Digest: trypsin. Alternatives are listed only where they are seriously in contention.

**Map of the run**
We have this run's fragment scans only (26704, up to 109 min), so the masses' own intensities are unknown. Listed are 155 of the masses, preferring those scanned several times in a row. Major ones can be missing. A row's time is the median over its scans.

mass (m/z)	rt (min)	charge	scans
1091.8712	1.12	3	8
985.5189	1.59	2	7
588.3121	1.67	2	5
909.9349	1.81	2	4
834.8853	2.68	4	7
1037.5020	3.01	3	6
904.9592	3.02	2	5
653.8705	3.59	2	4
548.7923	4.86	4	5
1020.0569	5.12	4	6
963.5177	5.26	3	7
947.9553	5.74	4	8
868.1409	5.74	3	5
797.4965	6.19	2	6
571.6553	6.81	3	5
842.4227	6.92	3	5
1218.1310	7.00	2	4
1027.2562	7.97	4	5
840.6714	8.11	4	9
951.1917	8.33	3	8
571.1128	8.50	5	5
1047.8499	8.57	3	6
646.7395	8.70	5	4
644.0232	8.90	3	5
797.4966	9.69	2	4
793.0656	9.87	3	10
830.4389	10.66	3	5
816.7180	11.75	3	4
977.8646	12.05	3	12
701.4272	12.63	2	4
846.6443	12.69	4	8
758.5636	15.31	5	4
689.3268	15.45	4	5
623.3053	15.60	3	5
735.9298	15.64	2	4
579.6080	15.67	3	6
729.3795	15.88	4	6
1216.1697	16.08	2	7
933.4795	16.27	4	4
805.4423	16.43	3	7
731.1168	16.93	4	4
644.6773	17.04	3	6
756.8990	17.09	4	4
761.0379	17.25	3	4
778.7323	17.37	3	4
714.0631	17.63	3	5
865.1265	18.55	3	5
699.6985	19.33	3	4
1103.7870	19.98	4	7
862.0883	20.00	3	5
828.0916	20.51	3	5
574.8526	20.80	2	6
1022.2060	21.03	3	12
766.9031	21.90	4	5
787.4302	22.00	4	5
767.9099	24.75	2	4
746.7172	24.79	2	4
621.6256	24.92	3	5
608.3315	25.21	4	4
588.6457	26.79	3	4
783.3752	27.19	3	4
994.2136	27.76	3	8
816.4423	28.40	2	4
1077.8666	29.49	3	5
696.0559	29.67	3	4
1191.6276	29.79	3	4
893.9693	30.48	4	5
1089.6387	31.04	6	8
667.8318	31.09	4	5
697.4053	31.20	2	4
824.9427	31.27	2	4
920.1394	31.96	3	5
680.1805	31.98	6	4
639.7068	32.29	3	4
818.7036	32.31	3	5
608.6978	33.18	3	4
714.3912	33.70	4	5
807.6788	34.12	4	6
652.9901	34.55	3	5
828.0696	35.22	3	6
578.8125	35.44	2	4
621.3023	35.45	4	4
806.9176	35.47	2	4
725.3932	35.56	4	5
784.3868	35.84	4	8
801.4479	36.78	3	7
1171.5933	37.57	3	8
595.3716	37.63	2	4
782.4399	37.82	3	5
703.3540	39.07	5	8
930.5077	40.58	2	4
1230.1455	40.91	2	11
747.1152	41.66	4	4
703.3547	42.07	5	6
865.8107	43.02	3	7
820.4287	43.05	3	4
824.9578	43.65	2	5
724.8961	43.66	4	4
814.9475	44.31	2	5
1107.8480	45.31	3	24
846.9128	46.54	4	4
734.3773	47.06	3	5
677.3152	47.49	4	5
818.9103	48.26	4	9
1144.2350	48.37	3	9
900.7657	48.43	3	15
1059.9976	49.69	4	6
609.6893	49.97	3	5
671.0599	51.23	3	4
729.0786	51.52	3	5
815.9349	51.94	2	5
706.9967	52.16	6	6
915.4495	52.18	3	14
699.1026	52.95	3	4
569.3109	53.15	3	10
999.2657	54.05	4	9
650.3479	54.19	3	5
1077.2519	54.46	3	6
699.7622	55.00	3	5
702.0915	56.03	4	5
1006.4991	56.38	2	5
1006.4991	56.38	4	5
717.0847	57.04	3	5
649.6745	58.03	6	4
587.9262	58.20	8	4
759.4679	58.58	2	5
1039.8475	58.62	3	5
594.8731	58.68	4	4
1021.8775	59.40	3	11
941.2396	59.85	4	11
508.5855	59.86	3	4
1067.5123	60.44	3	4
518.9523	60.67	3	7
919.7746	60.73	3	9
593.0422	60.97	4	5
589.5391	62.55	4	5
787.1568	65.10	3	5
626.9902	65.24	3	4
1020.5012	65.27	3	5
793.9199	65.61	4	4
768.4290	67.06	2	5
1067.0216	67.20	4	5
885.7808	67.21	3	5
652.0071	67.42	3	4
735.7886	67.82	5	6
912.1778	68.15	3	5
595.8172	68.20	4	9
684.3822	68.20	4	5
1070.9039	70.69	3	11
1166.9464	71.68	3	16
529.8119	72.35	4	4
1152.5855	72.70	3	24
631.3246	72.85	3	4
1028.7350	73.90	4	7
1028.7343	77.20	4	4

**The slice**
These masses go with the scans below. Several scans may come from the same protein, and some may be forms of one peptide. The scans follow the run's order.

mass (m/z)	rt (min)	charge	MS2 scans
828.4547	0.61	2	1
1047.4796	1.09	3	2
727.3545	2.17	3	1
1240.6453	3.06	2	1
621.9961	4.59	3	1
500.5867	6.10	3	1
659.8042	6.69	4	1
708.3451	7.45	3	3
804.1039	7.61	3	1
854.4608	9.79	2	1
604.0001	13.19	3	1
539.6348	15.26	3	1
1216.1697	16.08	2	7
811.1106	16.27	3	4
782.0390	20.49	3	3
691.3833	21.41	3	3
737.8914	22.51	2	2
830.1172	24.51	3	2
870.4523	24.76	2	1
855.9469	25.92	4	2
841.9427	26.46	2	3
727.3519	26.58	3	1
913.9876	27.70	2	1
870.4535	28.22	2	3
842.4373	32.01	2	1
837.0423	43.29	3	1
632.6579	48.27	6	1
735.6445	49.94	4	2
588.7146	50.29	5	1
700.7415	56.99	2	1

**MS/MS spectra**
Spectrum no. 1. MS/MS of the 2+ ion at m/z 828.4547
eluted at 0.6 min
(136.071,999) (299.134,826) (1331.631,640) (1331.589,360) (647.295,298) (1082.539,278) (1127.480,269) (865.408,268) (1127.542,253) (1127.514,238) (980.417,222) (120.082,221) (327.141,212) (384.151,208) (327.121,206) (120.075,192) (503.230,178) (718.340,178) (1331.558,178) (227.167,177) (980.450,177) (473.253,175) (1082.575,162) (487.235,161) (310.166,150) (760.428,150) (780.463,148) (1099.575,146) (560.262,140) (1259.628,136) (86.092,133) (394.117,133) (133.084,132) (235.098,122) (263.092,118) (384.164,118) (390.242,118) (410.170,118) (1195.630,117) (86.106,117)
Sequences that fit:
  LLYAIGGSTPLEFFK	very likely
Source protein: Pyridine nucleotide-disulfide oxidoreductase (B0X41_06280, A0AB36KC76)
Peak assignments:
(136.071,999) [?] (299.134,826) [?] (1331.631,640) [?] (1331.589,360) [?] (647.295,298) [?] (1082.539,278) [y10] (1127.480,269) [?] (865.408,268) [?] (1127.542,253) [?] (1127.514,238) [?] (980.417,222) [?] (120.082,221) [Imm-F] (327.141,212) [?] (384.151,208) [?] (327.121,206) [?] (120.075,192) [?] (503.230,178) [?] (718.340,178) [?] (1331.558,178) [?] (227.167,177) [b2] (980.450,177) [?] (473.253,175) [?] (1082.575,162) [?] (487.235,161) [?] (310.166,150) [?] (760.428,150) [?] (780.463,148) [?] (1099.575,146) [?] (560.262,140) [?] (1259.628,136) [?] (86.092,133) [?] (394.117,133) [?] (133.084,132) [?] (235.098,122) [?] (263.092,118) [?] (384.164,118) [?] (390.242,118) [b3] (410.170,118) [?] (1195.630,117) [y11] (86.106,117) [?]
Probably mixed in: YYGFFDFASSYYK [z=2] - b3 384.15, y5 647.30, y6 718.34, y7 865.41, y9 1127.51, y11 1331.59

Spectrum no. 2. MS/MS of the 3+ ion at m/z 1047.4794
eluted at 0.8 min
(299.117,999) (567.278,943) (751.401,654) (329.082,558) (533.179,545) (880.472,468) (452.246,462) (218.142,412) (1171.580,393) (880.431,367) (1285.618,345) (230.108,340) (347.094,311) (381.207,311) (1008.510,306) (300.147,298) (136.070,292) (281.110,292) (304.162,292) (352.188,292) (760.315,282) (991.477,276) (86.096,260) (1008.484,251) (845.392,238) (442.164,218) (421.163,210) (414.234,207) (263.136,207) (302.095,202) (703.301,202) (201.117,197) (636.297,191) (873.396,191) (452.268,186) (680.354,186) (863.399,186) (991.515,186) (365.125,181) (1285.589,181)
Sequences that fit:
  EGC(cam)FGLGGLYDEGLGTTQNYQEAIDAYAK	very likely
Source protein: Putative beta-lactamase HcpE (hcpE, O25021)
Peak assignments:
(299.117,999) [?] (567.278,943) [y5] (751.401,654) [y7] (329.082,558) [b3-H2O] (533.179,545) [b5-H2O] (880.472,468) [?] (452.246,462) [y4] (218.142,412) [y2] (1171.580,393) [y10] (880.431,367) [y8] (1285.618,345) [y11] (230.108,340) [int(TQ)] (347.094,311) [b3] (381.207,311) [y3] (1008.510,306) [y9] (300.147,298) [int(EGL)] (136.070,292) [?] (281.110,292) [?] (304.162,292) [?] (352.188,292) [?] (760.315,282) [b8-H2O] (991.477,276) [y9-NH3] (86.096,260) [Imm-L/I] (1008.484,251) [?] (845.392,238) [?] (442.164,218) [?] (421.163,210) [int(YQE)] (414.234,207) [?] (263.136,207) [?] (302.095,202) [int(DEG)] (703.301,202) [b7-H2O] (201.117,197) [y2-NH3] (636.297,191) [?] (873.396,191) [b9-H2O] (452.268,186) [?] (680.354,186) [y6] (863.399,186) [y8-NH3] (991.515,186) [?] (365.125,181) [int(GC(cam)F)] (1285.589,181) [?]

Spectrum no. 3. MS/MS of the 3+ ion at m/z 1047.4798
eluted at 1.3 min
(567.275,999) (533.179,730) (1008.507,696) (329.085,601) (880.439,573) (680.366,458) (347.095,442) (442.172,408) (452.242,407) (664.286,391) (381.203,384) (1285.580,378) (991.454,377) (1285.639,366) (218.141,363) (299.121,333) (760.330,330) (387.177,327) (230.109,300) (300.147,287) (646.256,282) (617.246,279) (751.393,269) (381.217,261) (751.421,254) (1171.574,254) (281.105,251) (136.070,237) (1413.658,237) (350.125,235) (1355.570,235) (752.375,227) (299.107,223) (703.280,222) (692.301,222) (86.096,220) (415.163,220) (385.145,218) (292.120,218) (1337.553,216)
Same precursor as scan 2. Recurring here: that scan's y3, y4, y5, y6, y7, y8, y9 and y10.
Sequences that fit:
  EGC(cam)FGLGGLYDEGLGTTQNYQEAIDAYAK	very likely
Source protein: Putative beta-lactamase HcpE (hcpE, O25021)
Peak assignments:
(567.275,999) [y5] (533.179,730) [b5-H2O] (1008.507,696) [y9] (329.085,601) [b3-H2O] (880.439,573) [y8] (680.366,458) [y6] (347.095,442) [b3] (442.172,408) [?] (452.242,407) [y4] (664.286,391) [b6] (381.203,384) [?] (1285.580,378) [y11] (991.454,377) [y9-NH3] (1285.639,366) [?] (218.141,363) [?] (299.121,333) [?] (760.330,330) [b8-H2O] (387.177,327) [?] (230.109,300) [int(TQ)] (300.147,287) [?] (646.256,282) [b6-H2O] (617.246,279) [?] (751.393,269) [y7] (381.217,261) [y3] (751.421,254) [?] (1171.574,254) [y10] (281.105,251) [?] (136.070,237) [?] (1413.658,237) [y12] (350.125,235) [?] (1355.570,235) [b13] (752.375,227) [?] (299.107,223) [?] (703.280,222) [b7-H2O] (692.301,222) [?] (86.096,220) [Imm-L/I] (415.163,220) [?] (385.145,218) [?] (292.120,218) [?] (1337.553,216) [b13-H2O]

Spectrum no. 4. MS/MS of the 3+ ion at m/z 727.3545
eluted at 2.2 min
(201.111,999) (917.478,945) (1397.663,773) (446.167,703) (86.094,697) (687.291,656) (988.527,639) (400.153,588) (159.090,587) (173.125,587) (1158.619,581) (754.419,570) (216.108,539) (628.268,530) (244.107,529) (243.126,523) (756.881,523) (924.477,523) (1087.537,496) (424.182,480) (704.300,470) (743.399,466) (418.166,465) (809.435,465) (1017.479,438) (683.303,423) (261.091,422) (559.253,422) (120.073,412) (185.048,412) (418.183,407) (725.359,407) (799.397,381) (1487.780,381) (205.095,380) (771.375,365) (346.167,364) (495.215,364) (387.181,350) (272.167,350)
Sequences that fit:
  FGEMEVWALEAYGAAH(cam)TLK	long shot
Source protein: Bifunctional DNA-directed RNA polymerase subunit beta-beta' (rpoBC, O25806), if the peptide is right
Peak assignments:
(201.111,999) [?] (917.478,945) [y8] (1397.663,773) [?] (446.167,703) [?] (86.094,697) [Imm-L/I] (687.291,656) [?] (988.527,639) [y9] (400.153,588) [?] (159.090,587) [Imm-W] (173.125,587) [?] (1158.619,581) [?] (754.419,570) [y7] (216.108,539) [?] (628.268,530) [?] (244.107,529) [?] (243.126,523) [?] (756.881,523) [?] (924.477,523) [?] (1087.537,496) [?] (424.182,480) [?] (704.300,470) [?] (743.399,466) [?] (418.166,465) [?] (809.435,465) [?] (1017.479,438) [b18 2+] (683.303,423) [?] (261.091,422) [?] (559.253,422) [?] (120.073,412) [?] (185.048,412) [?] (418.183,407) [?] (725.359,407) [?] (799.397,381) [?] (1487.780,381) [y13] (205.095,380) [b2] (771.375,365) [?] (346.167,364) [?] (495.215,364) [?] (387.181,350) [?] (272.167,350) [?]

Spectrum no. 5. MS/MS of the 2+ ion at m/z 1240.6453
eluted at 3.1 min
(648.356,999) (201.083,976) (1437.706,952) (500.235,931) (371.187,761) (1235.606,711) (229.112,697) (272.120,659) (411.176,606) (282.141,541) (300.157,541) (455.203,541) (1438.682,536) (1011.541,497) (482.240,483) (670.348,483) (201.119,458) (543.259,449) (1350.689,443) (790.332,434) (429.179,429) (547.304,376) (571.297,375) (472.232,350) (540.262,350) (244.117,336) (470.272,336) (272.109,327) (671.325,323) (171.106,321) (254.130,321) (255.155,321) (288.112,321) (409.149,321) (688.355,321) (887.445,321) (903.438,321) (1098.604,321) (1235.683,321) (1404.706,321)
Sequences that fit:
  EVAEAVAFLLSDHSSYITGETLK	very likely
Source protein: 3-oxoacyl-[acyl-carrier-protein] reductase (BB451_05060, A0AB73QD14)
Peak assignments:
(648.356,999) [y6] (201.083,976) [?] (1437.706,952) [y13] (500.235,931) [b5] (371.187,761) [?] (1235.606,711) [y11] (229.112,697) [b2] (272.120,659) [?] (411.176,606) [b4-H2O] (282.141,541) [b3-H2O] (300.157,541) [b3] (455.203,541) [?] (1438.682,536) [?] (1011.541,497) [y9] (482.240,483) [b5-H2O] (670.348,483) [b7] (201.119,458) [a2] (543.259,449) [?] (1350.689,443) [y12] (790.332,434) [?] (429.179,429) [?] (547.304,376) [y5] (571.297,375) [?] (472.232,350) [?] (540.262,350) [?] (244.117,336) [?] (470.272,336) [?] (272.109,327) [?] (671.325,323) [?] (171.106,321) [?] (254.130,321) [?] (255.155,321) [?] (288.112,321) [?] (409.149,321) [?] (688.355,321) [?] (887.445,321) [?] (903.438,321) [?] (1098.604,321) [y10] (1235.683,321) [?] (1404.706,321) [?]

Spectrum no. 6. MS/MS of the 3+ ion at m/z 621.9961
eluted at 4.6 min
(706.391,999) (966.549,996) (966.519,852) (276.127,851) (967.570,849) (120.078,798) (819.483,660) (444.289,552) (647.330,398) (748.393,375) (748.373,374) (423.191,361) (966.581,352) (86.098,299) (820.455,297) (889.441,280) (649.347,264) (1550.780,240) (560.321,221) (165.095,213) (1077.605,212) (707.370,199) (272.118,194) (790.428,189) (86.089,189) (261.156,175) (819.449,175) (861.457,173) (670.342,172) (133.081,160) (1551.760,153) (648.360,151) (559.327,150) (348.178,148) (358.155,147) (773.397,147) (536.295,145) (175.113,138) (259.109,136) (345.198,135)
Sequences that fit:
  IDEVFDVAIITGELNSK picked at isotope +1	very likely
Source protein: UDP-MurNac-pentapeptide presynthetase MurF (BIZ48_04145, A0A1Q9J9S4)
Peak assignments:
(706.391,999) [?] (966.549,996) [?] (966.519,852) [?] (276.127,851) [?] (967.570,849) [?] (120.078,798) [Imm-F] (819.483,660) [?] (444.289,552) [?] (647.330,398) [y6] (748.393,375) [y7] (748.373,374) [?] (423.191,361) [?] (966.581,352) [?] (86.098,299) [Imm-L/I] (820.455,297) [?] (889.441,280) [b8] (649.347,264) [?] (1550.780,240) [?] (560.321,221) [?] (165.095,213) [?] (1077.605,212) [?] (707.370,199) [?] (272.118,194) [?] (790.428,189) [?] (86.089,189) [?] (261.156,175) [?] (819.449,175) [?] (861.457,173) [y8] (670.342,172) [?] (133.081,160) [?] (1551.760,153) [?] (648.360,151) [?] (559.327,150) [?] (348.178,148) [y3] (358.155,147) [b3] (773.397,147) [?] (536.295,145) [?] (175.113,138) [?] (259.109,136) [?] (345.198,135) [?]

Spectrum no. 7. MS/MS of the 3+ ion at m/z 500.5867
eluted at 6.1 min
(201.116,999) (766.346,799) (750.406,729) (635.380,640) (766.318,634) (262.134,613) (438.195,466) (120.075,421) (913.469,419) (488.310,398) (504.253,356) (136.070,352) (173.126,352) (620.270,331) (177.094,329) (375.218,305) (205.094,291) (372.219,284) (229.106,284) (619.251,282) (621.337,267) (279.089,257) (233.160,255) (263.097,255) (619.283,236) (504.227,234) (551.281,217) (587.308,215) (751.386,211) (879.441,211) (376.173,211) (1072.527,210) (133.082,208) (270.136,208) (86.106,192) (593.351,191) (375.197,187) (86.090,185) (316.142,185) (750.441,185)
Sequences that fit:
  GFLGVFLFDNNEK	very likely
Source protein: Lipoprotein (C2R72_01460, A0A2T6VU50) (or a close relative)
Peak assignments:
(201.116,999) [?] (766.346,799) [y6] (750.406,729) [?] (635.380,640) [?] (766.318,634) [?] (262.134,613) [?] (438.195,466) [?] (120.075,421) [?] (913.469,419) [?] (488.310,398) [?] (504.253,356) [y4] (136.070,352) [?] (173.126,352) [?] (620.270,331) [?] (177.094,329) [?] (375.218,305) [?] (205.094,291) [b2] (372.219,284) [?] (229.106,284) [?] (619.251,282) [?] (621.337,267) [b6] (279.089,257) [?] (233.160,255) [?] (263.097,255) [?] (619.283,236) [y5] (504.227,234) [?] (551.281,217) [?] (587.308,215) [?] (751.386,211) [?] (879.441,211) [y7] (376.173,211) [?] (1072.527,210) [?] (133.082,208) [?] (270.136,208) [?] (86.106,192) [?] (593.351,191) [a6] (375.197,187) [b4] (86.090,185) [?] (316.142,185) [?] (750.441,185) [?]

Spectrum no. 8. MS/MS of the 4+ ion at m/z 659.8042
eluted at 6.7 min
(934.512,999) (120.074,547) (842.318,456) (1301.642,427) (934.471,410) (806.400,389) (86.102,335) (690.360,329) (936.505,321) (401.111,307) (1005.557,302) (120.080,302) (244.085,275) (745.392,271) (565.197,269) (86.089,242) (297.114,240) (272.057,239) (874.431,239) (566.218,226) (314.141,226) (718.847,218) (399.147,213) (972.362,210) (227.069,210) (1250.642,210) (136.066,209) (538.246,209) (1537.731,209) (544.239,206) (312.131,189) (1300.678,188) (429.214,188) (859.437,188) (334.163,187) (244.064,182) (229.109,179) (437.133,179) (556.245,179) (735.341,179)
Sequences that fit:
  (pyro)-QC(cam)EFYNFLVGM(ox)NEAPFIC(cam)NRK	very likely
Source protein: Type IV secretion system protein CagE (cagE, Q48252)
Peak assignments:
(934.512,999) [y7] (120.074,547) [?] (842.318,456) [?] (1301.642,427) [?] (934.471,410) [?] (806.400,389) [?] (86.102,335) [?] (690.360,329) [y5] (936.505,321) [?] (401.111,307) [b3] (1005.557,302) [y8] (120.080,302) [Imm-F] (244.085,275) [a2] (745.392,271) [?] (565.197,269) [?] (86.089,242) [?] (297.114,240) [?] (272.057,239) [?] (874.431,239) [?] (566.218,226) [?] (314.141,226) [?] (718.847,218) [?] (399.147,213) [?] (972.362,210) [b7] (227.069,210) [?] (1250.642,210) [?] (136.066,209) [?] (538.246,209) [?] (1537.731,209) [?] (544.239,206) [?] (312.131,189) [?] (1300.678,188) [?] (429.214,188) [?] (859.437,188) [?] (334.163,187) [?] (244.064,182) [?] (229.109,179) [?] (437.133,179) [?] (556.245,179) [?] (735.341,179) [?]

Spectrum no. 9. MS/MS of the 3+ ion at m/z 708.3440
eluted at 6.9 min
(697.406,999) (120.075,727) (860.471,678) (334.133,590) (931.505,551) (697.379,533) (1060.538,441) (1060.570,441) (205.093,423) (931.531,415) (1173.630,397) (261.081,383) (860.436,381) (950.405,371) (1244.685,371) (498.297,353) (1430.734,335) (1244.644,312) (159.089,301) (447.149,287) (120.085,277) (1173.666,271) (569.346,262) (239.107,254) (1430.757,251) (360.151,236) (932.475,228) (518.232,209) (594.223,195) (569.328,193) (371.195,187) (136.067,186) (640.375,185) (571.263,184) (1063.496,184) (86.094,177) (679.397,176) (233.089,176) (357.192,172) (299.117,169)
Sequences that fit:
  FGEMEVWALEAYGAAHTLK	near certain
Source protein: Bifunctional DNA-directed RNA polymerase subunit beta-beta' (rpoBC, O25806)
Peak assignments:
(697.406,999) [y7] (120.075,727) [?] (860.471,678) [y8] (334.133,590) [b3] (931.505,551) [y9] (697.379,533) [?] (1060.538,441) [y10] (1060.570,441) [?] (205.093,423) [b2] (931.531,415) [?] (1173.630,397) [y11] (261.081,383) [?] (860.436,381) [?] (950.405,371) [b8] (1244.685,371) [?] (498.297,353) [y4] (1430.734,335) [y13] (1244.644,312) [y12] (159.089,301) [Imm-W] (447.149,287) [int(GEME)] (120.085,277) [a1] (1173.666,271) [?] (569.346,262) [y5] (239.107,254) [?] (1430.757,251) [?] (360.151,236) [?] (932.475,228) [?] (518.232,209) [?] (594.223,195) [b5] (569.328,193) [?] (371.195,187) [?] (136.067,186) [?] (640.375,185) [y6] (571.263,184) [?] (1063.496,184) [b9] (86.094,177) [Imm-L/I] (679.397,176) [y7-H2O] (233.089,176) [?] (357.192,172) [int(VWA)] (299.117,169) [?]

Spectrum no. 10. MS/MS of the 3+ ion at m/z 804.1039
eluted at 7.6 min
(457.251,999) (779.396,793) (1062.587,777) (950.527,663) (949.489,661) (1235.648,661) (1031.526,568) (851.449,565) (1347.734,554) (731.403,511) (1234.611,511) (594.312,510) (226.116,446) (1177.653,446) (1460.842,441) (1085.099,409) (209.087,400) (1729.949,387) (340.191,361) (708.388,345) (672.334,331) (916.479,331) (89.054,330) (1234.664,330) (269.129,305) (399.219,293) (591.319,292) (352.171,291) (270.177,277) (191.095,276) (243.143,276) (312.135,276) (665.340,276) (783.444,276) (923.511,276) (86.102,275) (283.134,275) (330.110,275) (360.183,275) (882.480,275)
Sequences that fit:
  NKSGFFIGVILGDIGINAHPNAR	near certain
Source protein: Outer membrane beta-barrel protein (HG562_02200, A0AAE7TSA0)
Peak assignments:
(457.251,999) [y4] (779.396,793) [y7] (1062.587,777) [y10] (950.527,663) [b9] (949.489,661) [y9] (1235.648,661) [?] (1031.526,568) [?] (851.449,565) [b8] (1347.734,554) [y13] (731.403,511) [b14 2+] (1234.611,511) [y12] (594.312,510) [y5] (226.116,446) [b2-NH3] (1177.653,446) [y11] (1460.842,441) [y14] (1085.099,409) [?] (209.087,400) [?] (1729.949,387) [y17] (340.191,361) [?] (708.388,345) [?] (672.334,331) [?] (916.479,331) [?] (89.054,330) [?] (1234.664,330) [?] (269.129,305) [?] (399.219,293) [int(ILGD)] (591.319,292) [?] (352.171,291) [int(GFF)] (270.177,277) [int(IGV)] (191.095,276) [?] (243.143,276) [b2] (312.135,276) [?] (665.340,276) [y6] (783.444,276) [?] (923.511,276) [?] (86.102,275) [?] (283.134,275) [?] (330.110,275) [?] (360.183,275) [?] (882.480,275) [?]

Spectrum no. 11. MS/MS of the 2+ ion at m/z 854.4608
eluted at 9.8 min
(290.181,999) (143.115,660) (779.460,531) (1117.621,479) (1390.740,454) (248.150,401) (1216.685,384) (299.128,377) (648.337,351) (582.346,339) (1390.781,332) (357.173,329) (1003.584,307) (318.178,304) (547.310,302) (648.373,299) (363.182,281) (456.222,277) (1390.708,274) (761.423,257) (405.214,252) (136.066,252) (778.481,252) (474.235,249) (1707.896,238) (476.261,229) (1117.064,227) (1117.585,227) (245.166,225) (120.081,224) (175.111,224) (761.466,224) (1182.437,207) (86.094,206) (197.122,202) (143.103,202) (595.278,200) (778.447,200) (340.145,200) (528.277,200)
Sequences that fit:
  (cam)-LFSSVNEIITAIDTK	toss-up
Source protein: Bifunctional DNA-directed RNA polymerase subunit beta-beta' (rpoBC, O25806), if the peptide is right
Peak assignments:
(290.181,999) [a2] (143.115,660) [a1] (779.460,531) [?] (1117.621,479) [y10] (1390.740,454) [y13] (248.150,401) [?] (1216.685,384) [y11] (299.128,377) [?] (648.337,351) [?] (582.346,339) [?] (1390.781,332) [?] (357.173,329) [int(NEI)] (1003.584,307) [y9] (318.178,304) [b2] (547.310,302) [y5] (648.373,299) [y6] (363.182,281) [y3] (456.222,277) [?] (1390.708,274) [?] (761.423,257) [y7] (405.214,252) [b3] (136.066,252) [?] (778.481,252) [?] (474.235,249) [b4-H2O] (1707.896,238) [?] (476.261,229) [y4] (1117.064,227) [?] (1117.585,227) [?] (245.166,225) [?] (120.081,224) [Imm-F] (175.111,224) [?] (761.466,224) [?] (1182.437,207) [?] (86.094,206) [Imm-L/I] (197.122,202) [?] (143.103,202) [?] (595.278,200) [?] (778.447,200) [?] (340.145,200) [?] (528.277,200) [?]

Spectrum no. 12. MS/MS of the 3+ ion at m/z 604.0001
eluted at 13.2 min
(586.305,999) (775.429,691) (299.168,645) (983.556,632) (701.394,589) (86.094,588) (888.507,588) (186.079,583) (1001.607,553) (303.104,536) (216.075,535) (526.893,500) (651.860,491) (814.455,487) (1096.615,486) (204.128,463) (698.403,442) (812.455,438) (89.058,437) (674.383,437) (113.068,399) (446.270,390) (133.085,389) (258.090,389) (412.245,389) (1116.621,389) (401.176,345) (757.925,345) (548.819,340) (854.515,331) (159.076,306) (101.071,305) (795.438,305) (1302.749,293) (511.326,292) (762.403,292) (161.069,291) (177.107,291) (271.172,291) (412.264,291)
Sequences that fit:
  (cam)-MNIGQILEMHLGLVGK	long shot
Source protein: Bifunctional DNA-directed RNA polymerase subunit beta-beta' (rpoBC, O25806), if the peptide is right
Peak assignments:
(586.305,999) [?] (775.429,691) [?] (299.168,645) [int(IGQ)] (983.556,632) [y9] (701.394,589) [?] (86.094,588) [Imm-L/I] (888.507,588) [?] (186.079,583) [?] (1001.607,553) [?] (303.104,536) [b2] (216.075,535) [?] (526.893,500) [?] (651.860,491) [?] (814.455,487) [?] (1096.615,486) [y10] (204.128,463) [y2] (698.403,442) [?] (812.455,438) [?] (89.058,437) [?] (674.383,437) [?] (113.068,399) [?] (446.270,390) [?] (133.085,389) [?] (258.090,389) [?] (412.245,389) [?] (1116.621,389) [?] (401.176,345) [?] (757.925,345) [?] (548.819,340) [y10 2+] (854.515,331) [y8] (159.076,306) [?] (101.071,305) [Imm-Q] (795.438,305) [b14-NH3 2+] (1302.749,293) [?] (511.326,292) [?] (762.403,292) [?] (161.069,291) [a1] (177.107,291) [?] (271.172,291) [?] (412.264,291) [?]

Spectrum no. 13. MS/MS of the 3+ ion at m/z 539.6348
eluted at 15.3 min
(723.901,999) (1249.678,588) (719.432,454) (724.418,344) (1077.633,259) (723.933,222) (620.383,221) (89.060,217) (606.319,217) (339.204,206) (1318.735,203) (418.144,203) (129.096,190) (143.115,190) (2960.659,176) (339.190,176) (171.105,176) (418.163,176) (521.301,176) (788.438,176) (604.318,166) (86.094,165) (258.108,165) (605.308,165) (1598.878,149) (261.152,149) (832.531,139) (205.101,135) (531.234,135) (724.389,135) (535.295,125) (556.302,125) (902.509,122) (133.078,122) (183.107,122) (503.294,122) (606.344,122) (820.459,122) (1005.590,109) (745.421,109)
Sequences that fit:
  GIGAEIAK(cam)TLASMGLK	toss-up
Source protein: 3-oxoacyl-[acyl-carrier-protein] reductase (BB451_05060, A0AB73QD14), if the peptide is right
Peak assignments:
(723.901,999) [y14 2+] (1249.678,588) [?] (719.432,454) [y7] (724.418,344) [?] (1077.633,259) [?] (723.933,222) [?] (620.383,221) [?] (89.060,217) [?] (606.319,217) [y6] (339.204,206) [?] (1318.735,203) [y12] (418.144,203) [?] (129.096,190) [?] (143.115,190) [a2] (2960.659,176) [?] (339.190,176) [?] (171.105,176) [?] (418.163,176) [?] (521.301,176) [?] (788.438,176) [?] (604.318,166) [?] (86.094,165) [Imm-L/I] (258.108,165) [int(GAE)] (605.308,165) [?] (1598.878,149) [?] (261.152,149) [?] (832.531,139) [?] (205.101,135) [?] (531.234,135) [?] (724.389,135) [?] (535.295,125) [y5] (556.302,125) [?] (902.509,122) [?] (133.078,122) [?] (183.107,122) [?] (503.294,122) [y9 2+] (606.344,122) [?] (820.459,122) [y8] (1005.590,109) [y9] (745.421,109) [?]

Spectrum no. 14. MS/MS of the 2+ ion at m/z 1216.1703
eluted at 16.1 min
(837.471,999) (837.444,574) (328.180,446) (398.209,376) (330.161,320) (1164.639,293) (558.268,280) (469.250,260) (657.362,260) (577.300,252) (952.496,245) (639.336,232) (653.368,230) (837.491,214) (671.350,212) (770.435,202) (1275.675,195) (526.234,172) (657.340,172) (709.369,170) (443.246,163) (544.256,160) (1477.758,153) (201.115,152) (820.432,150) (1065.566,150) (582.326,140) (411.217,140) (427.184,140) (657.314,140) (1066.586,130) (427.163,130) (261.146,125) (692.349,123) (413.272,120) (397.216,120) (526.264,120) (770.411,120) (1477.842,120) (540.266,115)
Sequences that fit:
  IVDLSEIIANAQVIDPSALAHNK	near certain
Source protein: Transcription elongation factor GreA (greA, A0AAE7DTQ2)
Peak assignments:
(837.471,999) [y8] (837.444,574) [?] (328.180,446) [b3] (398.209,376) [y3] (330.161,320) [int(LSE)] (1164.639,293) [y11] (558.268,280) [?] (469.250,260) [y4] (657.362,260) [?] (577.300,252) [int(PSALAH)] (952.496,245) [y9] (639.336,232) [b6-H2O] (653.368,230) [y6] (837.491,214) [?] (671.350,212) [?] (770.435,202) [b7] (1275.675,195) [y12-NH3] (526.234,172) [?] (657.340,172) [b6] (709.369,170) [?] (443.246,163) [int(LSEI)] (544.256,160) [?] (1477.758,153) [y14] (201.115,152) [?] (820.432,150) [y8-NH3] (1065.566,150) [y10] (582.326,140) [y5] (411.217,140) [?] (427.184,140) [?] (657.314,140) [?] (1066.586,130) [y10 13C] (427.163,130) [?] (261.146,125) [y2] (692.349,123) [?] (413.272,120) [?] (397.216,120) [?] (526.264,120) [?] (770.411,120) [?] (1477.842,120) [?] (540.266,115) [?]

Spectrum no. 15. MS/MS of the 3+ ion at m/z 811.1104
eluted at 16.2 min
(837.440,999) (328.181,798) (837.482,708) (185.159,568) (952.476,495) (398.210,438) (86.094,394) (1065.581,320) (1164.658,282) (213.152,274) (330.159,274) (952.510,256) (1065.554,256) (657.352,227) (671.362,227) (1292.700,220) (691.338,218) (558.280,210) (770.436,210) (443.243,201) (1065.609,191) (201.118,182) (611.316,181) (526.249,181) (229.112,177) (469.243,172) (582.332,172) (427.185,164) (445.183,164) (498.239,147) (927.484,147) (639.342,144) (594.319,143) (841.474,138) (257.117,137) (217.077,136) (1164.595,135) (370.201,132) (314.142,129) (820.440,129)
The same neutral mass as scan 14, in a different charge state and at about the same time. The peaks in common include scan 14's b6, b7, y3, y4, y5, y9, y10 and y11.
Sequences that fit:
  IVDLSEIIANAQVIDPSALAHNK	near certain
Source protein: Transcription elongation factor GreA (greA, A0AAE7DTQ2)
Peak assignments:
(837.440,999) [y8] (328.181,798) [b3] (837.482,708) [?] (185.159,568) [a2] (952.476,495) [y9] (398.210,438) [y3] (86.094,394) [Imm-L/I] (1065.581,320) [y10] (1164.658,282) [y11] (213.152,274) [b2] (330.159,274) [int(LSE)] (952.510,256) [y18 2+] (1065.554,256) [?] (657.352,227) [b6] (671.362,227) [?] (1292.700,220) [y12] (691.338,218) [?] (558.280,210) [?] (770.436,210) [b7] (443.243,201) [int(LSEI)] (1065.609,191) [?] (201.118,182) [int(LS)] (611.316,181) [?] (526.249,181) [?] (229.112,177) [?] (469.243,172) [y4] (582.332,172) [y5] (427.185,164) [?] (445.183,164) [int(DLSE)] (498.239,147) [?] (927.484,147) [?] (639.342,144) [b6-H2O] (594.319,143) [?] (841.474,138) [?] (257.117,137) [?] (217.077,136) [int(SE)] (1164.595,135) [?] (370.201,132) [int(IANA)] (314.142,129) [int(NAQ)] (820.440,129) [y8-NH3]

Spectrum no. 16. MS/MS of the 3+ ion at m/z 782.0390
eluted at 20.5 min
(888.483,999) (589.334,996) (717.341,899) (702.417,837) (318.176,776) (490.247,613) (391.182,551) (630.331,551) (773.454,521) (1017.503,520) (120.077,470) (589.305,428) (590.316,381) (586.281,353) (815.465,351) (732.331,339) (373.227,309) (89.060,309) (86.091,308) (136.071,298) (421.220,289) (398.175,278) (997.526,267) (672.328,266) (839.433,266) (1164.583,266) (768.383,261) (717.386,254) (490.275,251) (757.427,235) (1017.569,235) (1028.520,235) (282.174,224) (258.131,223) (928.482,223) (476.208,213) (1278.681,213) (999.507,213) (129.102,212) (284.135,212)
Sequences that fit:
  VAFMPWNGYNFEDAIVVSER	near certain
Source protein: a variant or close relative of Bifunctional DNA-directed RNA polymerase subunit beta-beta' (rpoBC, O25806)
Peak assignments:
(888.483,999) [y8] (589.334,996) [y5] (717.341,899) [?] (702.417,837) [y6] (318.176,776) [b3] (490.247,613) [?] (391.182,551) [y3] (630.331,551) [?] (773.454,521) [y7] (1017.503,520) [y9] (120.077,470) [?] (589.305,428) [?] (590.316,381) [?] (586.281,353) [?] (815.465,351) [?] (732.331,339) [b6] (373.227,309) [?] (89.060,309) [?] (86.091,308) [?] (136.071,298) [?] (421.220,289) [?] (398.175,278) [?] (997.526,267) [?] (672.328,266) [?] (839.433,266) [?] (1164.583,266) [y10] (768.383,261) [?] (717.386,254) [?] (490.275,251) [y4] (757.427,235) [?] (1017.569,235) [?] (1028.520,235) [?] (282.174,224) [?] (258.131,223) [?] (928.482,223) [?] (476.208,213) [?] (1278.681,213) [y11] (999.507,213) [y9-H2O] (129.102,212) [?] (284.135,212) [int(PW)]

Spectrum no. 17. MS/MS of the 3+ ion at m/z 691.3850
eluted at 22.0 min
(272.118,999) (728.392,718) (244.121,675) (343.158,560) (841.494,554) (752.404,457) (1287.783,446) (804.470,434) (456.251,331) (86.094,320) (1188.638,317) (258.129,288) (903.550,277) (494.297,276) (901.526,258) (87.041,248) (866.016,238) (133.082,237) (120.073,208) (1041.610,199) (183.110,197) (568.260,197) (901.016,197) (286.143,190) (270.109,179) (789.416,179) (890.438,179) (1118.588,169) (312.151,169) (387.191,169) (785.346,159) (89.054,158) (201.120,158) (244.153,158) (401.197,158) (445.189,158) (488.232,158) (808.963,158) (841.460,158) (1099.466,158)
Sequences that fit:
  (cam)-DVAILSEVDGIVSFGKPIR	long shot
  D(cam)VAILSEVDGIVSFGKPIR	long shot
Same sequence; the site is what is uncertain.
Source protein: Bifunctional DNA-directed RNA polymerase subunit beta-beta' (rpoBC, O25806), if the peptide is right
Peak assignments, taking the likeliest candidate:
(272.118,999) [b2] (728.392,718) [?] (244.121,675) [a2] (343.158,560) [b3] (841.494,554) [?] (752.404,457) [y14 2+] (1287.783,446) [y12] (804.470,434) [y7] (456.251,331) [b4] (86.094,320) [Imm-L/I] (1188.638,317) [y11] (258.129,288) [?] (903.550,277) [y8] (494.297,276) [?] (901.526,258) [y17 2+ 13C] (87.041,248) [?] (866.016,238) [?] (133.082,237) [?] (120.073,208) [?] (1041.610,199) [?] (183.110,197) [int(LS-H2O)] (568.260,197) [?] (901.016,197) [y17 2+] (286.143,190) [int(DGI)] (270.109,179) [?] (789.416,179) [?] (890.438,179) [?] (1118.588,169) [?] (312.151,169) [?] (387.191,169) [?] (785.346,159) [?] (89.054,158) [?] (201.120,158) [int(LS)] (244.153,158) [?] (401.197,158) [?] (445.189,158) [?] (488.232,158) [?] (808.963,158) [y15 2+] (841.460,158) [?] (1099.466,158) [?]

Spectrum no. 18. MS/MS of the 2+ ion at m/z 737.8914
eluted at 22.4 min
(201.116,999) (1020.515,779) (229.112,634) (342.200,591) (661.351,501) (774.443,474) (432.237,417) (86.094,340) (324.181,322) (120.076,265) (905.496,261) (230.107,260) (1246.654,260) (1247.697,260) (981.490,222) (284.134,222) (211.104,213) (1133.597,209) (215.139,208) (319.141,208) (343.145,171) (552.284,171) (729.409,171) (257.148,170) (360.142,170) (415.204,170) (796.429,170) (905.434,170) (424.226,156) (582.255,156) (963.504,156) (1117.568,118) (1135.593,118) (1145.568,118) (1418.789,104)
Sequences that fit:
  EVLLDMLTQLD(cam)K	long shot
  EVILDMLTQLD(cam)K	long shot
Leucine and isoleucine cannot be told apart here.
Source protein: Bifunctional DNA-directed RNA polymerase subunit beta-beta' (rpoBC, O25806), if the peptide is right
Peak assignments, taking the likeliest candidate:
(201.116,999) [a2] (1020.515,779) [y8] (229.112,634) [b2] (342.200,591) [b3] (661.351,501) [y5] (774.443,474) [y6] (432.237,417) [y3] (86.094,340) [Imm-L/I] (324.181,322) [b3-H2O] (120.076,265) [?] (905.496,261) [y7] (230.107,260) [?] (1246.654,260) [y10] (1247.697,260) [?] (981.490,222) [?] (284.134,222) [?] (211.104,213) [b2-H2O] (1133.597,209) [y9] (215.139,208) [int(LT)] (319.141,208) [?] (343.145,171) [?] (552.284,171) [b5-H2O] (729.409,171) [p-NH3 2+] (257.148,170) [?] (360.142,170) [?] (415.204,170) [y3-NH3] (796.429,170) [b7-H2O] (905.434,170) [?] (424.226,156) [?] (582.255,156) [?] (963.504,156) [?] (1117.568,118) [?] (1135.593,118) [?] (1145.568,118) [?] (1418.789,104) [?]

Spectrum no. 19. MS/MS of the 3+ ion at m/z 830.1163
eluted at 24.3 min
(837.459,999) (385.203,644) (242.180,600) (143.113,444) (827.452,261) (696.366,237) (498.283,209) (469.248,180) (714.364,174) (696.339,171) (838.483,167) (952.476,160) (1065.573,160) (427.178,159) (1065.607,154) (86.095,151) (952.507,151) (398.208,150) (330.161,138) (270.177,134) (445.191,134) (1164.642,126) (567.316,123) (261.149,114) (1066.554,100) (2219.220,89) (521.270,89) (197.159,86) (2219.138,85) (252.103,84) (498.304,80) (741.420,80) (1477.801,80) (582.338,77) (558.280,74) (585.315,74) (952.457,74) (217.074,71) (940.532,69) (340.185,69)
Relative to scan 14, the neutral mass is about 57.00 Da heavier. The peaks in common include that scan's y2, y3, y4, y5, y8, y9, y10 and y11. Shifted by that mass: that scan's b7 to 827.45.
Sequences that fit:
  (cam)-IVDLSEIIANAQVIDPSALAHNK	likely
Source protein: Transcription elongation factor GreA (greA, A0AAE7DTQ2), if the peptide is right
Peak assignments:
(837.459,999) [y8] (385.203,644) [b3] (242.180,600) [a2] (143.113,444) [a1] (827.452,261) [b7] (696.366,237) [b6-H2O] (498.283,209) [b4] (469.248,180) [y4] (714.364,174) [b6] (696.339,171) [?] (838.483,167) [?] (952.476,160) [y9] (1065.573,160) [y10] (427.178,159) [?] (1065.607,154) [?] (86.095,151) [Imm-L/I] (952.507,151) [y18 2+] (398.208,150) [y3] (330.161,138) [int(LSE)] (270.177,134) [b2] (445.191,134) [int(DLSE)] (1164.642,126) [y11] (567.316,123) [b5-H2O] (261.149,114) [y2] (1066.554,100) [?] (2219.220,89) [?] (521.270,89) [?] (197.159,86) [?] (2219.138,85) [y21] (252.103,84) [int(HN)] (498.304,80) [?] (741.420,80) [?] (1477.801,80) [y14] (582.338,77) [y5] (558.280,74) [?] (585.315,74) [b5] (952.457,74) [?] (217.074,71) [?] (940.532,69) [b8] (340.185,69) [?]

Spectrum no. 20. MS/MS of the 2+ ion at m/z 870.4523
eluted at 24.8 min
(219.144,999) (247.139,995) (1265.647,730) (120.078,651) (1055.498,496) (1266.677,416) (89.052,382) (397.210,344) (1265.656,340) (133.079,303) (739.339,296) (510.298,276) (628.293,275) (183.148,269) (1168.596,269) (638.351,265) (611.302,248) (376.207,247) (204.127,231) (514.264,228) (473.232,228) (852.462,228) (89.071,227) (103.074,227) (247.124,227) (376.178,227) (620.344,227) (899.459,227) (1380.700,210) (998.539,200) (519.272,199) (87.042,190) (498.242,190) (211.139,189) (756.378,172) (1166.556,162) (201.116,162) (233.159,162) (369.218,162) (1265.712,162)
Sequences that fit: none found

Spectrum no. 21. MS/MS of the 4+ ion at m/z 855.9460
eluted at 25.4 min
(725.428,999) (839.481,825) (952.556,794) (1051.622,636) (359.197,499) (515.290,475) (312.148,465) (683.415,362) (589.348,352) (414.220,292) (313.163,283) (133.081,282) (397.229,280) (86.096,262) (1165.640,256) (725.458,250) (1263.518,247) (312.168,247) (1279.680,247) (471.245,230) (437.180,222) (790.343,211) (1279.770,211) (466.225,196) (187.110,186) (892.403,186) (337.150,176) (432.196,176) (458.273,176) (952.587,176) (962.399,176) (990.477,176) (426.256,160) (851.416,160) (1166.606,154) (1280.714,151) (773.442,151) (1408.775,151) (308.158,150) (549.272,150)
Sequences that fit:
  GIVSNIVPVADM(ox)PYTADGEPVDIVLNPLGVPSR	very likely
Source protein: Bifunctional DNA-directed RNA polymerase subunit beta-beta' (rpoBC, O25806)
Peak assignments:
(725.428,999) [y7] (839.481,825) [y8] (952.556,794) [y9] (1051.622,636) [y10] (359.197,499) [y3] (515.290,475) [y5] (312.148,465) [?] (683.415,362) [b7] (589.348,352) [?] (414.220,292) [?] (313.163,283) [?] (133.081,282) [?] (397.229,280) [?] (86.096,262) [Imm-L/I] (1165.640,256) [?] (725.458,250) [?] (1263.518,247) [?] (312.168,247) [?] (1279.680,247) [?] (471.245,230) [b5] (437.180,222) [?] (790.343,211) [?] (1279.770,211) [y12] (466.225,196) [?] (187.110,186) [int(VS)] (892.403,186) [?] (337.150,176) [?] (432.196,176) [?] (458.273,176) [y4] (952.587,176) [?] (962.399,176) [?] (990.477,176) [?] (426.256,160) [?] (851.416,160) [p-H2O 4+] (1166.606,154) [?] (1280.714,151) [?] (773.442,151) [?] (1408.775,151) [?] (308.158,150) [?] (549.272,150) [?]

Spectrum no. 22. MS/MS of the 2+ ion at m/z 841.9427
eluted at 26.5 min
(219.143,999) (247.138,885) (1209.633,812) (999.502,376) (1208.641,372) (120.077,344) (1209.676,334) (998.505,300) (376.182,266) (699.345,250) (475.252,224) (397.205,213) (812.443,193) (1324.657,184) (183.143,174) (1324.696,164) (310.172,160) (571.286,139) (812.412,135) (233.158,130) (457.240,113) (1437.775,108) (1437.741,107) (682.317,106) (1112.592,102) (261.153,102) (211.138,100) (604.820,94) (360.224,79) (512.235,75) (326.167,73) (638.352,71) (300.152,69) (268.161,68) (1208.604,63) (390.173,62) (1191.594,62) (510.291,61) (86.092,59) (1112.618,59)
Sequences that fit:
  VFLDPLGEIQNFYK	near certain
Source protein: Adenylate kinase (adk, A0AAW9KCG8)
Peak assignments:
(219.143,999) [a2] (247.138,885) [b2] (1209.633,812) [b11-NH3] (999.502,376) [y8 13C] (1208.641,372) [y10] (120.077,344) [?] (1209.676,334) [?] (998.505,300) [y8] (376.182,266) [int(FLD)] (699.345,250) [y5] (475.252,224) [b4] (397.205,213) [int(PLGE)] (812.443,193) [y6] (1324.657,184) [?] (183.143,174) [?] (1324.696,164) [?] (310.172,160) [y2] (571.286,139) [y4] (812.412,135) [?] (233.158,130) [?] (457.240,113) [y3] (1437.775,108) [?] (1437.741,107) [?] (682.317,106) [y5-NH3] (1112.592,102) [b10] (261.153,102) [?] (211.138,100) [?] (604.820,94) [y10 2+] (360.224,79) [b3] (512.235,75) [?] (326.167,73) [int(LDP)] (638.352,71) [int(PLGEIQ)] (300.152,69) [int(LGE)] (268.161,68) [int(PLG)] (1208.604,63) [?] (390.173,62) [int(QNF)] (1191.594,62) [y10-NH3] (510.291,61) [int(PLGEI)] (86.092,59) [?] (1112.618,59) [?]

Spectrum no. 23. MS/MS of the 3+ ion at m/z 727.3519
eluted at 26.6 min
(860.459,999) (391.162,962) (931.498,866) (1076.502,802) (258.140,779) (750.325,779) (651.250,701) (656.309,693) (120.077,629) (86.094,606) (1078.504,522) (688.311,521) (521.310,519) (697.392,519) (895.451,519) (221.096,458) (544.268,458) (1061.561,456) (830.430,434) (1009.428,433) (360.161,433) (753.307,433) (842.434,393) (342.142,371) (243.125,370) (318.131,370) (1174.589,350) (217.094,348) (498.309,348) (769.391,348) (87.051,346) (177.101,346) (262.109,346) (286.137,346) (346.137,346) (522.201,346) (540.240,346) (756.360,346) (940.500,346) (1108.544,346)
Relative to scan 9, this peptide measures about 57.02 Da heavier. Recurring here: that scan's y4, y7, y8 and y9. Shifted by that mass: that scan's b3 to 391.16, b5 to 651.25.
Sequences that fit:
  (cam)-FGEMEVWALEAYGAAHTLK	likely
Source protein: Bifunctional DNA-directed RNA polymerase subunit beta-beta' (rpoBC, O25806), if the peptide is right
Peak assignments:
(860.459,999) [y8] (391.162,962) [b3] (931.498,866) [y9] (1076.502,802) [?] (258.140,779) [?] (750.325,779) [b6] (651.250,701) [b5] (656.309,693) [?] (120.077,629) [?] (86.094,606) [Imm-L/I] (1078.504,522) [?] (688.311,521) [?] (521.310,519) [?] (697.392,519) [y7] (895.451,519) [y16 2+] (221.096,458) [?] (544.268,458) [?] (1061.561,456) [?] (830.430,434) [?] (1009.428,433) [?] (360.161,433) [int(MEV)] (753.307,433) [?] (842.434,393) [y8-H2O] (342.142,371) [int(MEV-H2O)] (243.125,370) [?] (318.131,370) [?] (1174.589,350) [?] (217.094,348) [?] (498.309,348) [y4] (769.391,348) [?] (87.051,346) [?] (177.101,346) [a1] (262.109,346) [b2] (286.137,346) [?] (346.137,346) [?] (522.201,346) [b4] (540.240,346) [?] (756.360,346) [?] (940.500,346) [?] (1108.544,346) [?]

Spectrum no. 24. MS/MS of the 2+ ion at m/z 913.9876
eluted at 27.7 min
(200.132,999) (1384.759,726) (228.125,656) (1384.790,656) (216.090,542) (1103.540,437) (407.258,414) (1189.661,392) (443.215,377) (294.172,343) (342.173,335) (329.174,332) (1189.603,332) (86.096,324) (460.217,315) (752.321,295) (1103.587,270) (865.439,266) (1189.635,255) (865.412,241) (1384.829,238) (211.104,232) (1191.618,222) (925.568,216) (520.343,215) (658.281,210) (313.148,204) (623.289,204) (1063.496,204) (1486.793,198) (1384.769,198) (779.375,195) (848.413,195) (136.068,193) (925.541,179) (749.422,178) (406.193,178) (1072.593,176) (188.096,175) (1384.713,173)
Sequences that fit:
  NLNTPTNFYELILFK	near certain
Source protein: MerR family transcriptional regulator (ECC12_01440, A0A0B2EBM6)
Peak assignments:
(200.132,999) [a2] (1384.759,726) [y11] (228.125,656) [b2] (1384.790,656) [?] (216.090,542) [?] (1103.540,437) [?] (407.258,414) [y3] (1189.661,392) [?] (443.215,377) [b4] (294.172,343) [y2] (342.173,335) [b3] (329.174,332) [int(LNT)] (1189.603,332) [?] (86.096,324) [Imm-L/I] (460.217,315) [int(PTNF)] (752.321,295) [int(PTNFYE)] (1103.587,270) [?] (865.439,266) [?] (1189.635,255) [?] (865.412,241) [?] (1384.829,238) [?] (211.104,232) [b2-NH3] (1191.618,222) [?] (925.568,216) [?] (520.343,215) [y4] (658.281,210) [?] (313.148,204) [int(NTP)] (623.289,204) [b6-H2O] (1063.496,204) [?] (1486.793,198) [?] (1384.769,198) [?] (779.375,195) [?] (848.413,195) [y14-NH3 2+] (136.068,193) [?] (925.541,179) [y7] (749.422,178) [?] (406.193,178) [int(YEL)] (1072.593,176) [y8] (188.096,175) [?] (1384.713,173) [?]

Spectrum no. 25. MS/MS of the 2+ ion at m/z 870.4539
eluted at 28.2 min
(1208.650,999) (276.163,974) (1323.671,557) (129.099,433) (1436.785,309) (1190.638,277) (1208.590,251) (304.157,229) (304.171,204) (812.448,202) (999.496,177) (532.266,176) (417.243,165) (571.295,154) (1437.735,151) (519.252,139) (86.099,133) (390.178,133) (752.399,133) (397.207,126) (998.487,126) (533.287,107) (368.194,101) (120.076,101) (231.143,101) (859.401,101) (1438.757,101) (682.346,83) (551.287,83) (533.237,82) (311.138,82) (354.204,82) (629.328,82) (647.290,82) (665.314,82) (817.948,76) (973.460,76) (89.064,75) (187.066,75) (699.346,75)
Relative to scan 22, this peptide measures about 57.02 Da heavier. Shared peaks include scan 22's y4, y5, y6, y8 and y10. Shifted by that mass: scan 22's b3 to 417.24, b4 to 532.27.
Sequences that fit:
  (cam)-VFLDPLGEIQNFYK	likely
Source protein: Adenylate kinase (adk, A0AAW9KCG8), if the peptide is right
Peak assignments:
(1208.650,999) [y10] (276.163,974) [a2] (1323.671,557) [y11] (129.099,433) [a1] (1436.785,309) [y12] (1190.638,277) [y10-H2O] (1208.590,251) [?] (304.157,229) [?] (304.171,204) [b2] (812.448,202) [y6] (999.496,177) [?] (532.266,176) [b4] (417.243,165) [b3] (571.295,154) [y4] (1437.735,151) [?] (519.252,139) [?] (86.099,133) [Imm-L/I] (390.178,133) [int(QNF)] (752.399,133) [?] (397.207,126) [int(PLGE)] (998.487,126) [y8] (533.287,107) [?] (368.194,101) [?] (120.076,101) [?] (231.143,101) [?] (859.401,101) [?] (1438.757,101) [?] (682.346,83) [y5-NH3] (551.287,83) [?] (533.237,82) [?] (311.138,82) [int(FY)] (354.204,82) [?] (629.328,82) [b5] (647.290,82) [?] (665.314,82) [?] (817.948,76) [?] (973.460,76) [?] (89.064,75) [?] (187.066,75) [?] (699.346,75) [y5]

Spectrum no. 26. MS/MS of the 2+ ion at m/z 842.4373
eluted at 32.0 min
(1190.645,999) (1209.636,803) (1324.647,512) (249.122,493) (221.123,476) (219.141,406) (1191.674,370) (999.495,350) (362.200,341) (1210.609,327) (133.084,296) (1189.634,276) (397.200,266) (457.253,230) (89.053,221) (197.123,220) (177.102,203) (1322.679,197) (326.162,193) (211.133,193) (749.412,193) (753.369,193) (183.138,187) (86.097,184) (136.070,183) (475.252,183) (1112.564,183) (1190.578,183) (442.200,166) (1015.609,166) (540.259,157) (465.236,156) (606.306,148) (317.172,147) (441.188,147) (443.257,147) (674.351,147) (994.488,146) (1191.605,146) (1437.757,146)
Compared with scan 22, this peptide measures about 0.99 Da heavier. Shared peaks include scan 22's b4. Moved by the same mass: that scan's y8 to 999.50, y10 to 1209.64.
Sequences that fit:
  VFLDPLGEIQN(deam)FYK	likely
  VFLDPLGEIQ(deam)NFYK	long shot
Same sequence; the site is what is uncertain.
Source protein: Adenylate kinase (adk, A0AAW9KCG8)
Peak assignments, taking the likeliest candidate:
(1190.645,999) [?] (1209.636,803) [y10] (1324.647,512) [y11] (249.122,493) [?] (221.123,476) [?] (219.141,406) [?] (1191.674,370) [?] (999.495,350) [y8] (362.200,341) [?] (1210.609,327) [b11-NH3] (133.084,296) [?] (1189.634,276) [?] (397.200,266) [?] (457.253,230) [y3] (89.053,221) [?] (197.123,220) [?] (177.102,203) [?] (1322.679,197) [?] (326.162,193) [?] (211.133,193) [?] (749.412,193) [?] (753.369,193) [?] (183.138,187) [?] (86.097,184) [Imm-L/I] (136.070,183) [?] (475.252,183) [b4] (1112.564,183) [y9] (1190.578,183) [?] (442.200,166) [?] (1015.609,166) [?] (540.259,157) [?] (465.236,156) [?] (606.306,148) [?] (317.172,147) [?] (441.188,147) [?] (443.257,147) [?] (674.351,147) [?] (994.488,146) [?] (1191.605,146) [y10-H2O] (1437.757,146) [y12]

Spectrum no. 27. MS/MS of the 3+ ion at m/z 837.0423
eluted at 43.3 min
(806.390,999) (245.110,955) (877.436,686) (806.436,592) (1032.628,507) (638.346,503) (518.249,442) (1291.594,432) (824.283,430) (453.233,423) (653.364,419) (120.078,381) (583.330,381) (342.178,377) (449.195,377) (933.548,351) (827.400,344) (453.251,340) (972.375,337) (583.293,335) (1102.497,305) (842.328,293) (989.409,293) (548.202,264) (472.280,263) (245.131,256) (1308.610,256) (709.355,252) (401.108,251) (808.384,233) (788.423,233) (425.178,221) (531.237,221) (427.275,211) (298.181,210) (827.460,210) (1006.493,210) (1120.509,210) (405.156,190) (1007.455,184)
Sequences that fit:
  QC(cam)EFYNFLVGMNEAPFIC(cam)NR	near certain
Source protein: Type IV secretion system protein CagE (cagE, Q48252)
Peak assignments:
(806.390,999) [y6] (245.110,955) [?] (877.436,686) [y7] (806.436,592) [?] (1032.628,507) [?] (638.346,503) [?] (518.249,442) [int(PFIC(cam))] (1291.594,432) [y11-NH3] (824.283,430) [b6-H2O] (453.233,423) [?] (653.364,419) [?] (120.078,381) [Imm-F] (583.330,381) [?] (342.178,377) [?] (449.195,377) [y3] (933.548,351) [?] (827.400,344) [?] (453.251,340) [?] (972.375,337) [b7-NH3] (583.293,335) [?] (1102.497,305) [b8] (842.328,293) [b6] (989.409,293) [b7] (548.202,264) [b4-NH3] (472.280,263) [?] (245.131,256) [int(PF)] (1308.610,256) [y11] (709.355,252) [y5] (401.108,251) [b3-NH3] (808.384,233) [?] (788.423,233) [?] (425.178,221) [?] (531.237,221) [?] (427.275,211) [?] (298.181,210) [?] (827.460,210) [?] (1006.493,210) [y8] (1120.509,210) [y9] (405.156,190) [?] (1007.455,184) [?]

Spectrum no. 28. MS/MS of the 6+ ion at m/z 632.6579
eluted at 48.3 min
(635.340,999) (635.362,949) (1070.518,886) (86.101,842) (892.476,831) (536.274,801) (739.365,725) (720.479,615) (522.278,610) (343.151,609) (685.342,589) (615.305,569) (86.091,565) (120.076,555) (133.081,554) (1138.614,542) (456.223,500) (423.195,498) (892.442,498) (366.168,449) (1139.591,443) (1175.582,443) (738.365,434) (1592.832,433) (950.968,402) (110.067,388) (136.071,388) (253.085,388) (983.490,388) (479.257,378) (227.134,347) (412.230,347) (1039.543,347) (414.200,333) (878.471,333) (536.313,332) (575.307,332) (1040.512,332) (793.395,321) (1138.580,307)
Sequences that fit:
  IHDLGVQEFVIINDLALGHDASIIHSFSADSESLK	very likely
Source protein: a variant or close relative of Bifunctional DNA-directed RNA polymerase subunit beta-beta' (rpoBC, O25806)
Peak assignments:
(635.340,999) [?] (635.362,949) [b6] (1070.518,886) [y10] (86.101,842) [?] (892.476,831) [?] (536.274,801) [b5] (739.365,725) [?] (720.479,615) [?] (522.278,610) [?] (343.151,609) [?] (685.342,589) [?] (615.305,569) [y17 3+] (86.091,565) [?] (120.076,555) [?] (133.081,554) [?] (1138.614,542) [?] (456.223,500) [?] (423.195,498) [?] (892.442,498) [b8] (366.168,449) [b3] (1139.591,443) [?] (1175.582,443) [?] (738.365,434) [?] (1592.832,433) [?] (950.968,402) [y18 2+] (110.067,388) [?] (136.071,388) [?] (253.085,388) [?] (983.490,388) [y9] (479.257,378) [b4] (227.134,347) [?] (412.230,347) [?] (1039.543,347) [b9] (414.200,333) [int(GVQE)] (878.471,333) [?] (536.313,332) [?] (575.307,332) [?] (1040.512,332) [?] (793.395,321) [?] (1138.580,307) [b10]

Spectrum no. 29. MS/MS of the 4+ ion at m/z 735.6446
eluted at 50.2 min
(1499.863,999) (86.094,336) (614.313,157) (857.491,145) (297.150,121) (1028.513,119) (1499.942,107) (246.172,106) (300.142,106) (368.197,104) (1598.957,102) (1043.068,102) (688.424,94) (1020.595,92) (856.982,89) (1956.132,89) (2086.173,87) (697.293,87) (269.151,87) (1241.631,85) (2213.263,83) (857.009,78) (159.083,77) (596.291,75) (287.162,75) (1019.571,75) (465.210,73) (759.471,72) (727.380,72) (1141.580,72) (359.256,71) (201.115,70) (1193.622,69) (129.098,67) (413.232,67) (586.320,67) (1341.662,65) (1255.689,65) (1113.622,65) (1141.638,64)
Sequences that fit:
  GGSIADIIQEGWNVPNRIPYASELLVK	very likely
Source protein: Bifunctional DNA-directed RNA polymerase subunit beta-beta' (rpoBC, O25806)
Peak assignments:
(1499.863,999) [y13] (86.094,336) [Imm-L/I] (614.313,157) [b7] (857.491,145) [y15 2+ 13C] (297.150,121) [b4-H2O] (1028.513,119) [?] (1499.942,107) [?] (246.172,106) [y2] (300.142,106) [?] (368.197,104) [b5-H2O] (1598.957,102) [y14] (1043.068,102) [y18 2+] (688.424,94) [y6] (1020.595,92) [?] (856.982,89) [y15 2+] (1956.132,89) [y17] (2086.173,87) [?] (697.293,87) [?] (269.151,87) [?] (1241.631,85) [?] (2213.263,83) [?] (857.009,78) [?] (159.083,77) [?] (596.291,75) [b7-H2O] (287.162,75) [?] (1019.571,75) [y9] (465.210,73) [?] (759.471,72) [y7] (727.380,72) [b8] (1141.580,72) [?] (359.256,71) [y3] (201.115,70) [?] (1193.622,69) [?] (129.098,67) [?] (413.232,67) [?] (586.320,67) [a7] (1341.662,65) [b13] (1255.689,65) [?] (1113.622,65) [?] (1141.638,64) [?]

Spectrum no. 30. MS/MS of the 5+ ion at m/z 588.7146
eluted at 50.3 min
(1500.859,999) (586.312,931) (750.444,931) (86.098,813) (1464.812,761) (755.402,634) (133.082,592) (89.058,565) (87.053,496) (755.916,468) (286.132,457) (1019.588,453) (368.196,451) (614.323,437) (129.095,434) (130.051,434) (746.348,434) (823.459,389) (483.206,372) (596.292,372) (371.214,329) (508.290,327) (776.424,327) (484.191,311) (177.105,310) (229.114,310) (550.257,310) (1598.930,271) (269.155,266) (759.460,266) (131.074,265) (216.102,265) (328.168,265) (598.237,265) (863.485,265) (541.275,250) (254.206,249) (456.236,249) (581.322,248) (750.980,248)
The same neutral mass as scan 29, at another charge and at about the same time. Shared peaks include that scan's b7, y7, y9 and y14.
Sequences that fit:
  GGSIADIIQEGWNVPNRIPYASELLVK	toss-up
Source protein: Bifunctional DNA-directed RNA polymerase subunit beta-beta' (rpoBC, O25806), if the peptide is right
Peak assignments:
(1500.859,999) [?] (586.312,931) [?] (750.444,931) [y13 2+] (86.098,813) [Imm-L/I] (1464.812,761) [?] (755.402,634) [?] (133.082,592) [?] (89.058,565) [?] (87.053,496) [a2] (755.916,468) [?] (286.132,457) [?] (1019.588,453) [y9] (368.196,451) [b5-H2O] (614.323,437) [b7] (129.095,434) [?] (130.051,434) [?] (746.348,434) [?] (823.459,389) [?] (483.206,372) [?] (596.292,372) [b7-H2O] (371.214,329) [?] (508.290,327) [?] (776.424,327) [?] (484.191,311) [?] (177.105,310) [?] (229.114,310) [?] (550.257,310) [?] (1598.930,271) [y14] (269.155,266) [?] (759.460,266) [y7] (131.074,265) [?] (216.102,265) [?] (328.168,265) [?] (598.237,265) [?] (863.485,265) [?] (541.275,250) [?] (254.206,249) [?] (456.236,249) [?] (581.322,248) [?] (750.980,248) [?]

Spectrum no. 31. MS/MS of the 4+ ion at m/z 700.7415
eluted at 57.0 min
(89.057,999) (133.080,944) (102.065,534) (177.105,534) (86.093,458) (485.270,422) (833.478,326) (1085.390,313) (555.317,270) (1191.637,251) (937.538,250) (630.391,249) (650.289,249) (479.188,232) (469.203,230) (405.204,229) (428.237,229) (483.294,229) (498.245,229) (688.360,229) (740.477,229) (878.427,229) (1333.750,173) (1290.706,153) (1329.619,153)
Sequences that fit: unknown

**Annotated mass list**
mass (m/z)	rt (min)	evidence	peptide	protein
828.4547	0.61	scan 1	LLYAIGGSTPLEFFK	Pyridine nucleotide-disulfide oxidoreductase (A0AB36KC76)
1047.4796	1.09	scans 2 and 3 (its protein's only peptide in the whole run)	EGC(cam)FGLGGLYDEGLGTTQNYQEAIDAYAK	hcpE (rests on one peptide)
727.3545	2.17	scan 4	FGEMEVWALEAYGAAH(cam)TLK (only a guess)	rpoBC, if the peptide is right
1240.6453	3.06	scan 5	EVAEAVAFLLSDHSSYITGETLK	3-oxoacyl-[acyl-carrier-protein] reductase (A0AB73QD14)
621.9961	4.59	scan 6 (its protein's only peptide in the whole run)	IDEVFDVAIITGELNSK picked at isotope +1	UDP-MurNac-pentapeptide presynthetase MurF (A0A1Q9J9S4) (rests on one peptide)
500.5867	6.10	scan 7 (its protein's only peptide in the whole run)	GFLGVFLFDNNEK	Lipoprotein (A0A2T6VU50) (or a close relative) (rests on one peptide)
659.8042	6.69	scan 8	(pyro)-QC(cam)EFYNFLVGM(ox)NEAPFIC(cam)NRK	cagE
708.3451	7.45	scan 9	FGEMEVWALEAYGAAHTLK	rpoBC
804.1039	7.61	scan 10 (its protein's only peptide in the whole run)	NKSGFFIGVILGDIGINAHPNAR	Outer membrane beta-barrel protein (A0AAE7TSA0) (rests on one peptide)
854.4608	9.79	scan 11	(cam)-LFSSVNEIITAIDTK (uncertain)	rpoBC, if the peptide is right
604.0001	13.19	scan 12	(cam)-MNIGQILEMHLGLVGK (only a guess)	rpoBC, if the peptide is right
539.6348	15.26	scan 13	GIGAEIAK(cam)TLASMGLK (only a guess)	3-oxoacyl-[acyl-carrier-protein] reductase (A0AB73QD14), if the peptide is right
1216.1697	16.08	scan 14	IVDLSEIIANAQVIDPSALAHNK	greA
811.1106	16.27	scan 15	IVDLSEIIANAQVIDPSALAHNK	greA
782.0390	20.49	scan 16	VAFMPWNGYNFEDAIVVSER	a variant or close relative of rpoBC
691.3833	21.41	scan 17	(cam)-DVAILSEVDGIVSFGKPIR (only a guess)	rpoBC, if the peptide is right
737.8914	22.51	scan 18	EVLLDMLTQLD(cam)K (only a guess)	rpoBC, if the peptide is right
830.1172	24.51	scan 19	(cam)-IVDLSEIIANAQVIDPSALAHNK (uncertain)	greA, if the peptide is right
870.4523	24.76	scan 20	unlabelled	-
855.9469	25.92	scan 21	GIVSNIVPVADM(ox)PYTADGEPVDIVLNPLGVPSR	rpoBC
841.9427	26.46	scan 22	VFLDPLGEIQNFYK	adk
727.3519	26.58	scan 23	(cam)-FGEMEVWALEAYGAAHTLK (uncertain)	rpoBC, if the peptide is right
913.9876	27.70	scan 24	NLNTPTNFYELILFK	MerR family transcriptional regulator (A0A0B2EBM6)
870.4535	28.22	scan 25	(cam)-VFLDPLGEIQNFYK (uncertain)	adk, if the peptide is right
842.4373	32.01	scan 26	VFLDPLGEIQN(deam)FYK (site uncertain)	adk
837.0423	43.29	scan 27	QC(cam)EFYNFLVGMNEAPFIC(cam)NR	cagE
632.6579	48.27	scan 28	IHDLGVQEFVIINDLALGHDASIIHSFSADSESLK	a variant or close relative of rpoBC
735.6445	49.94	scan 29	GGSIADIIQEGWNVPNRIPYASELLVK	rpoBC
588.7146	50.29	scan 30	GGSIADIIQEGWNVPNRIPYASELLVK (uncertain)	rpoBC, if the peptide is right
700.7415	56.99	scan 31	unlabelled	-

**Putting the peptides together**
- Scans 8 and 27: 2 peptides of Type IV secretion system protein CagE (cagE, Q48252). These scans cover residues 340-360 of its 983 residues.
- Scans 9, 16, 21, 28 and 29: 5 peptides of Bifunctional DNA-directed RNA polymerase subunit beta-beta' (rpoBC, O25806) or of its close relatives. Scans 4, 11, 12, 17, 18, 23 and 30 may belong here too.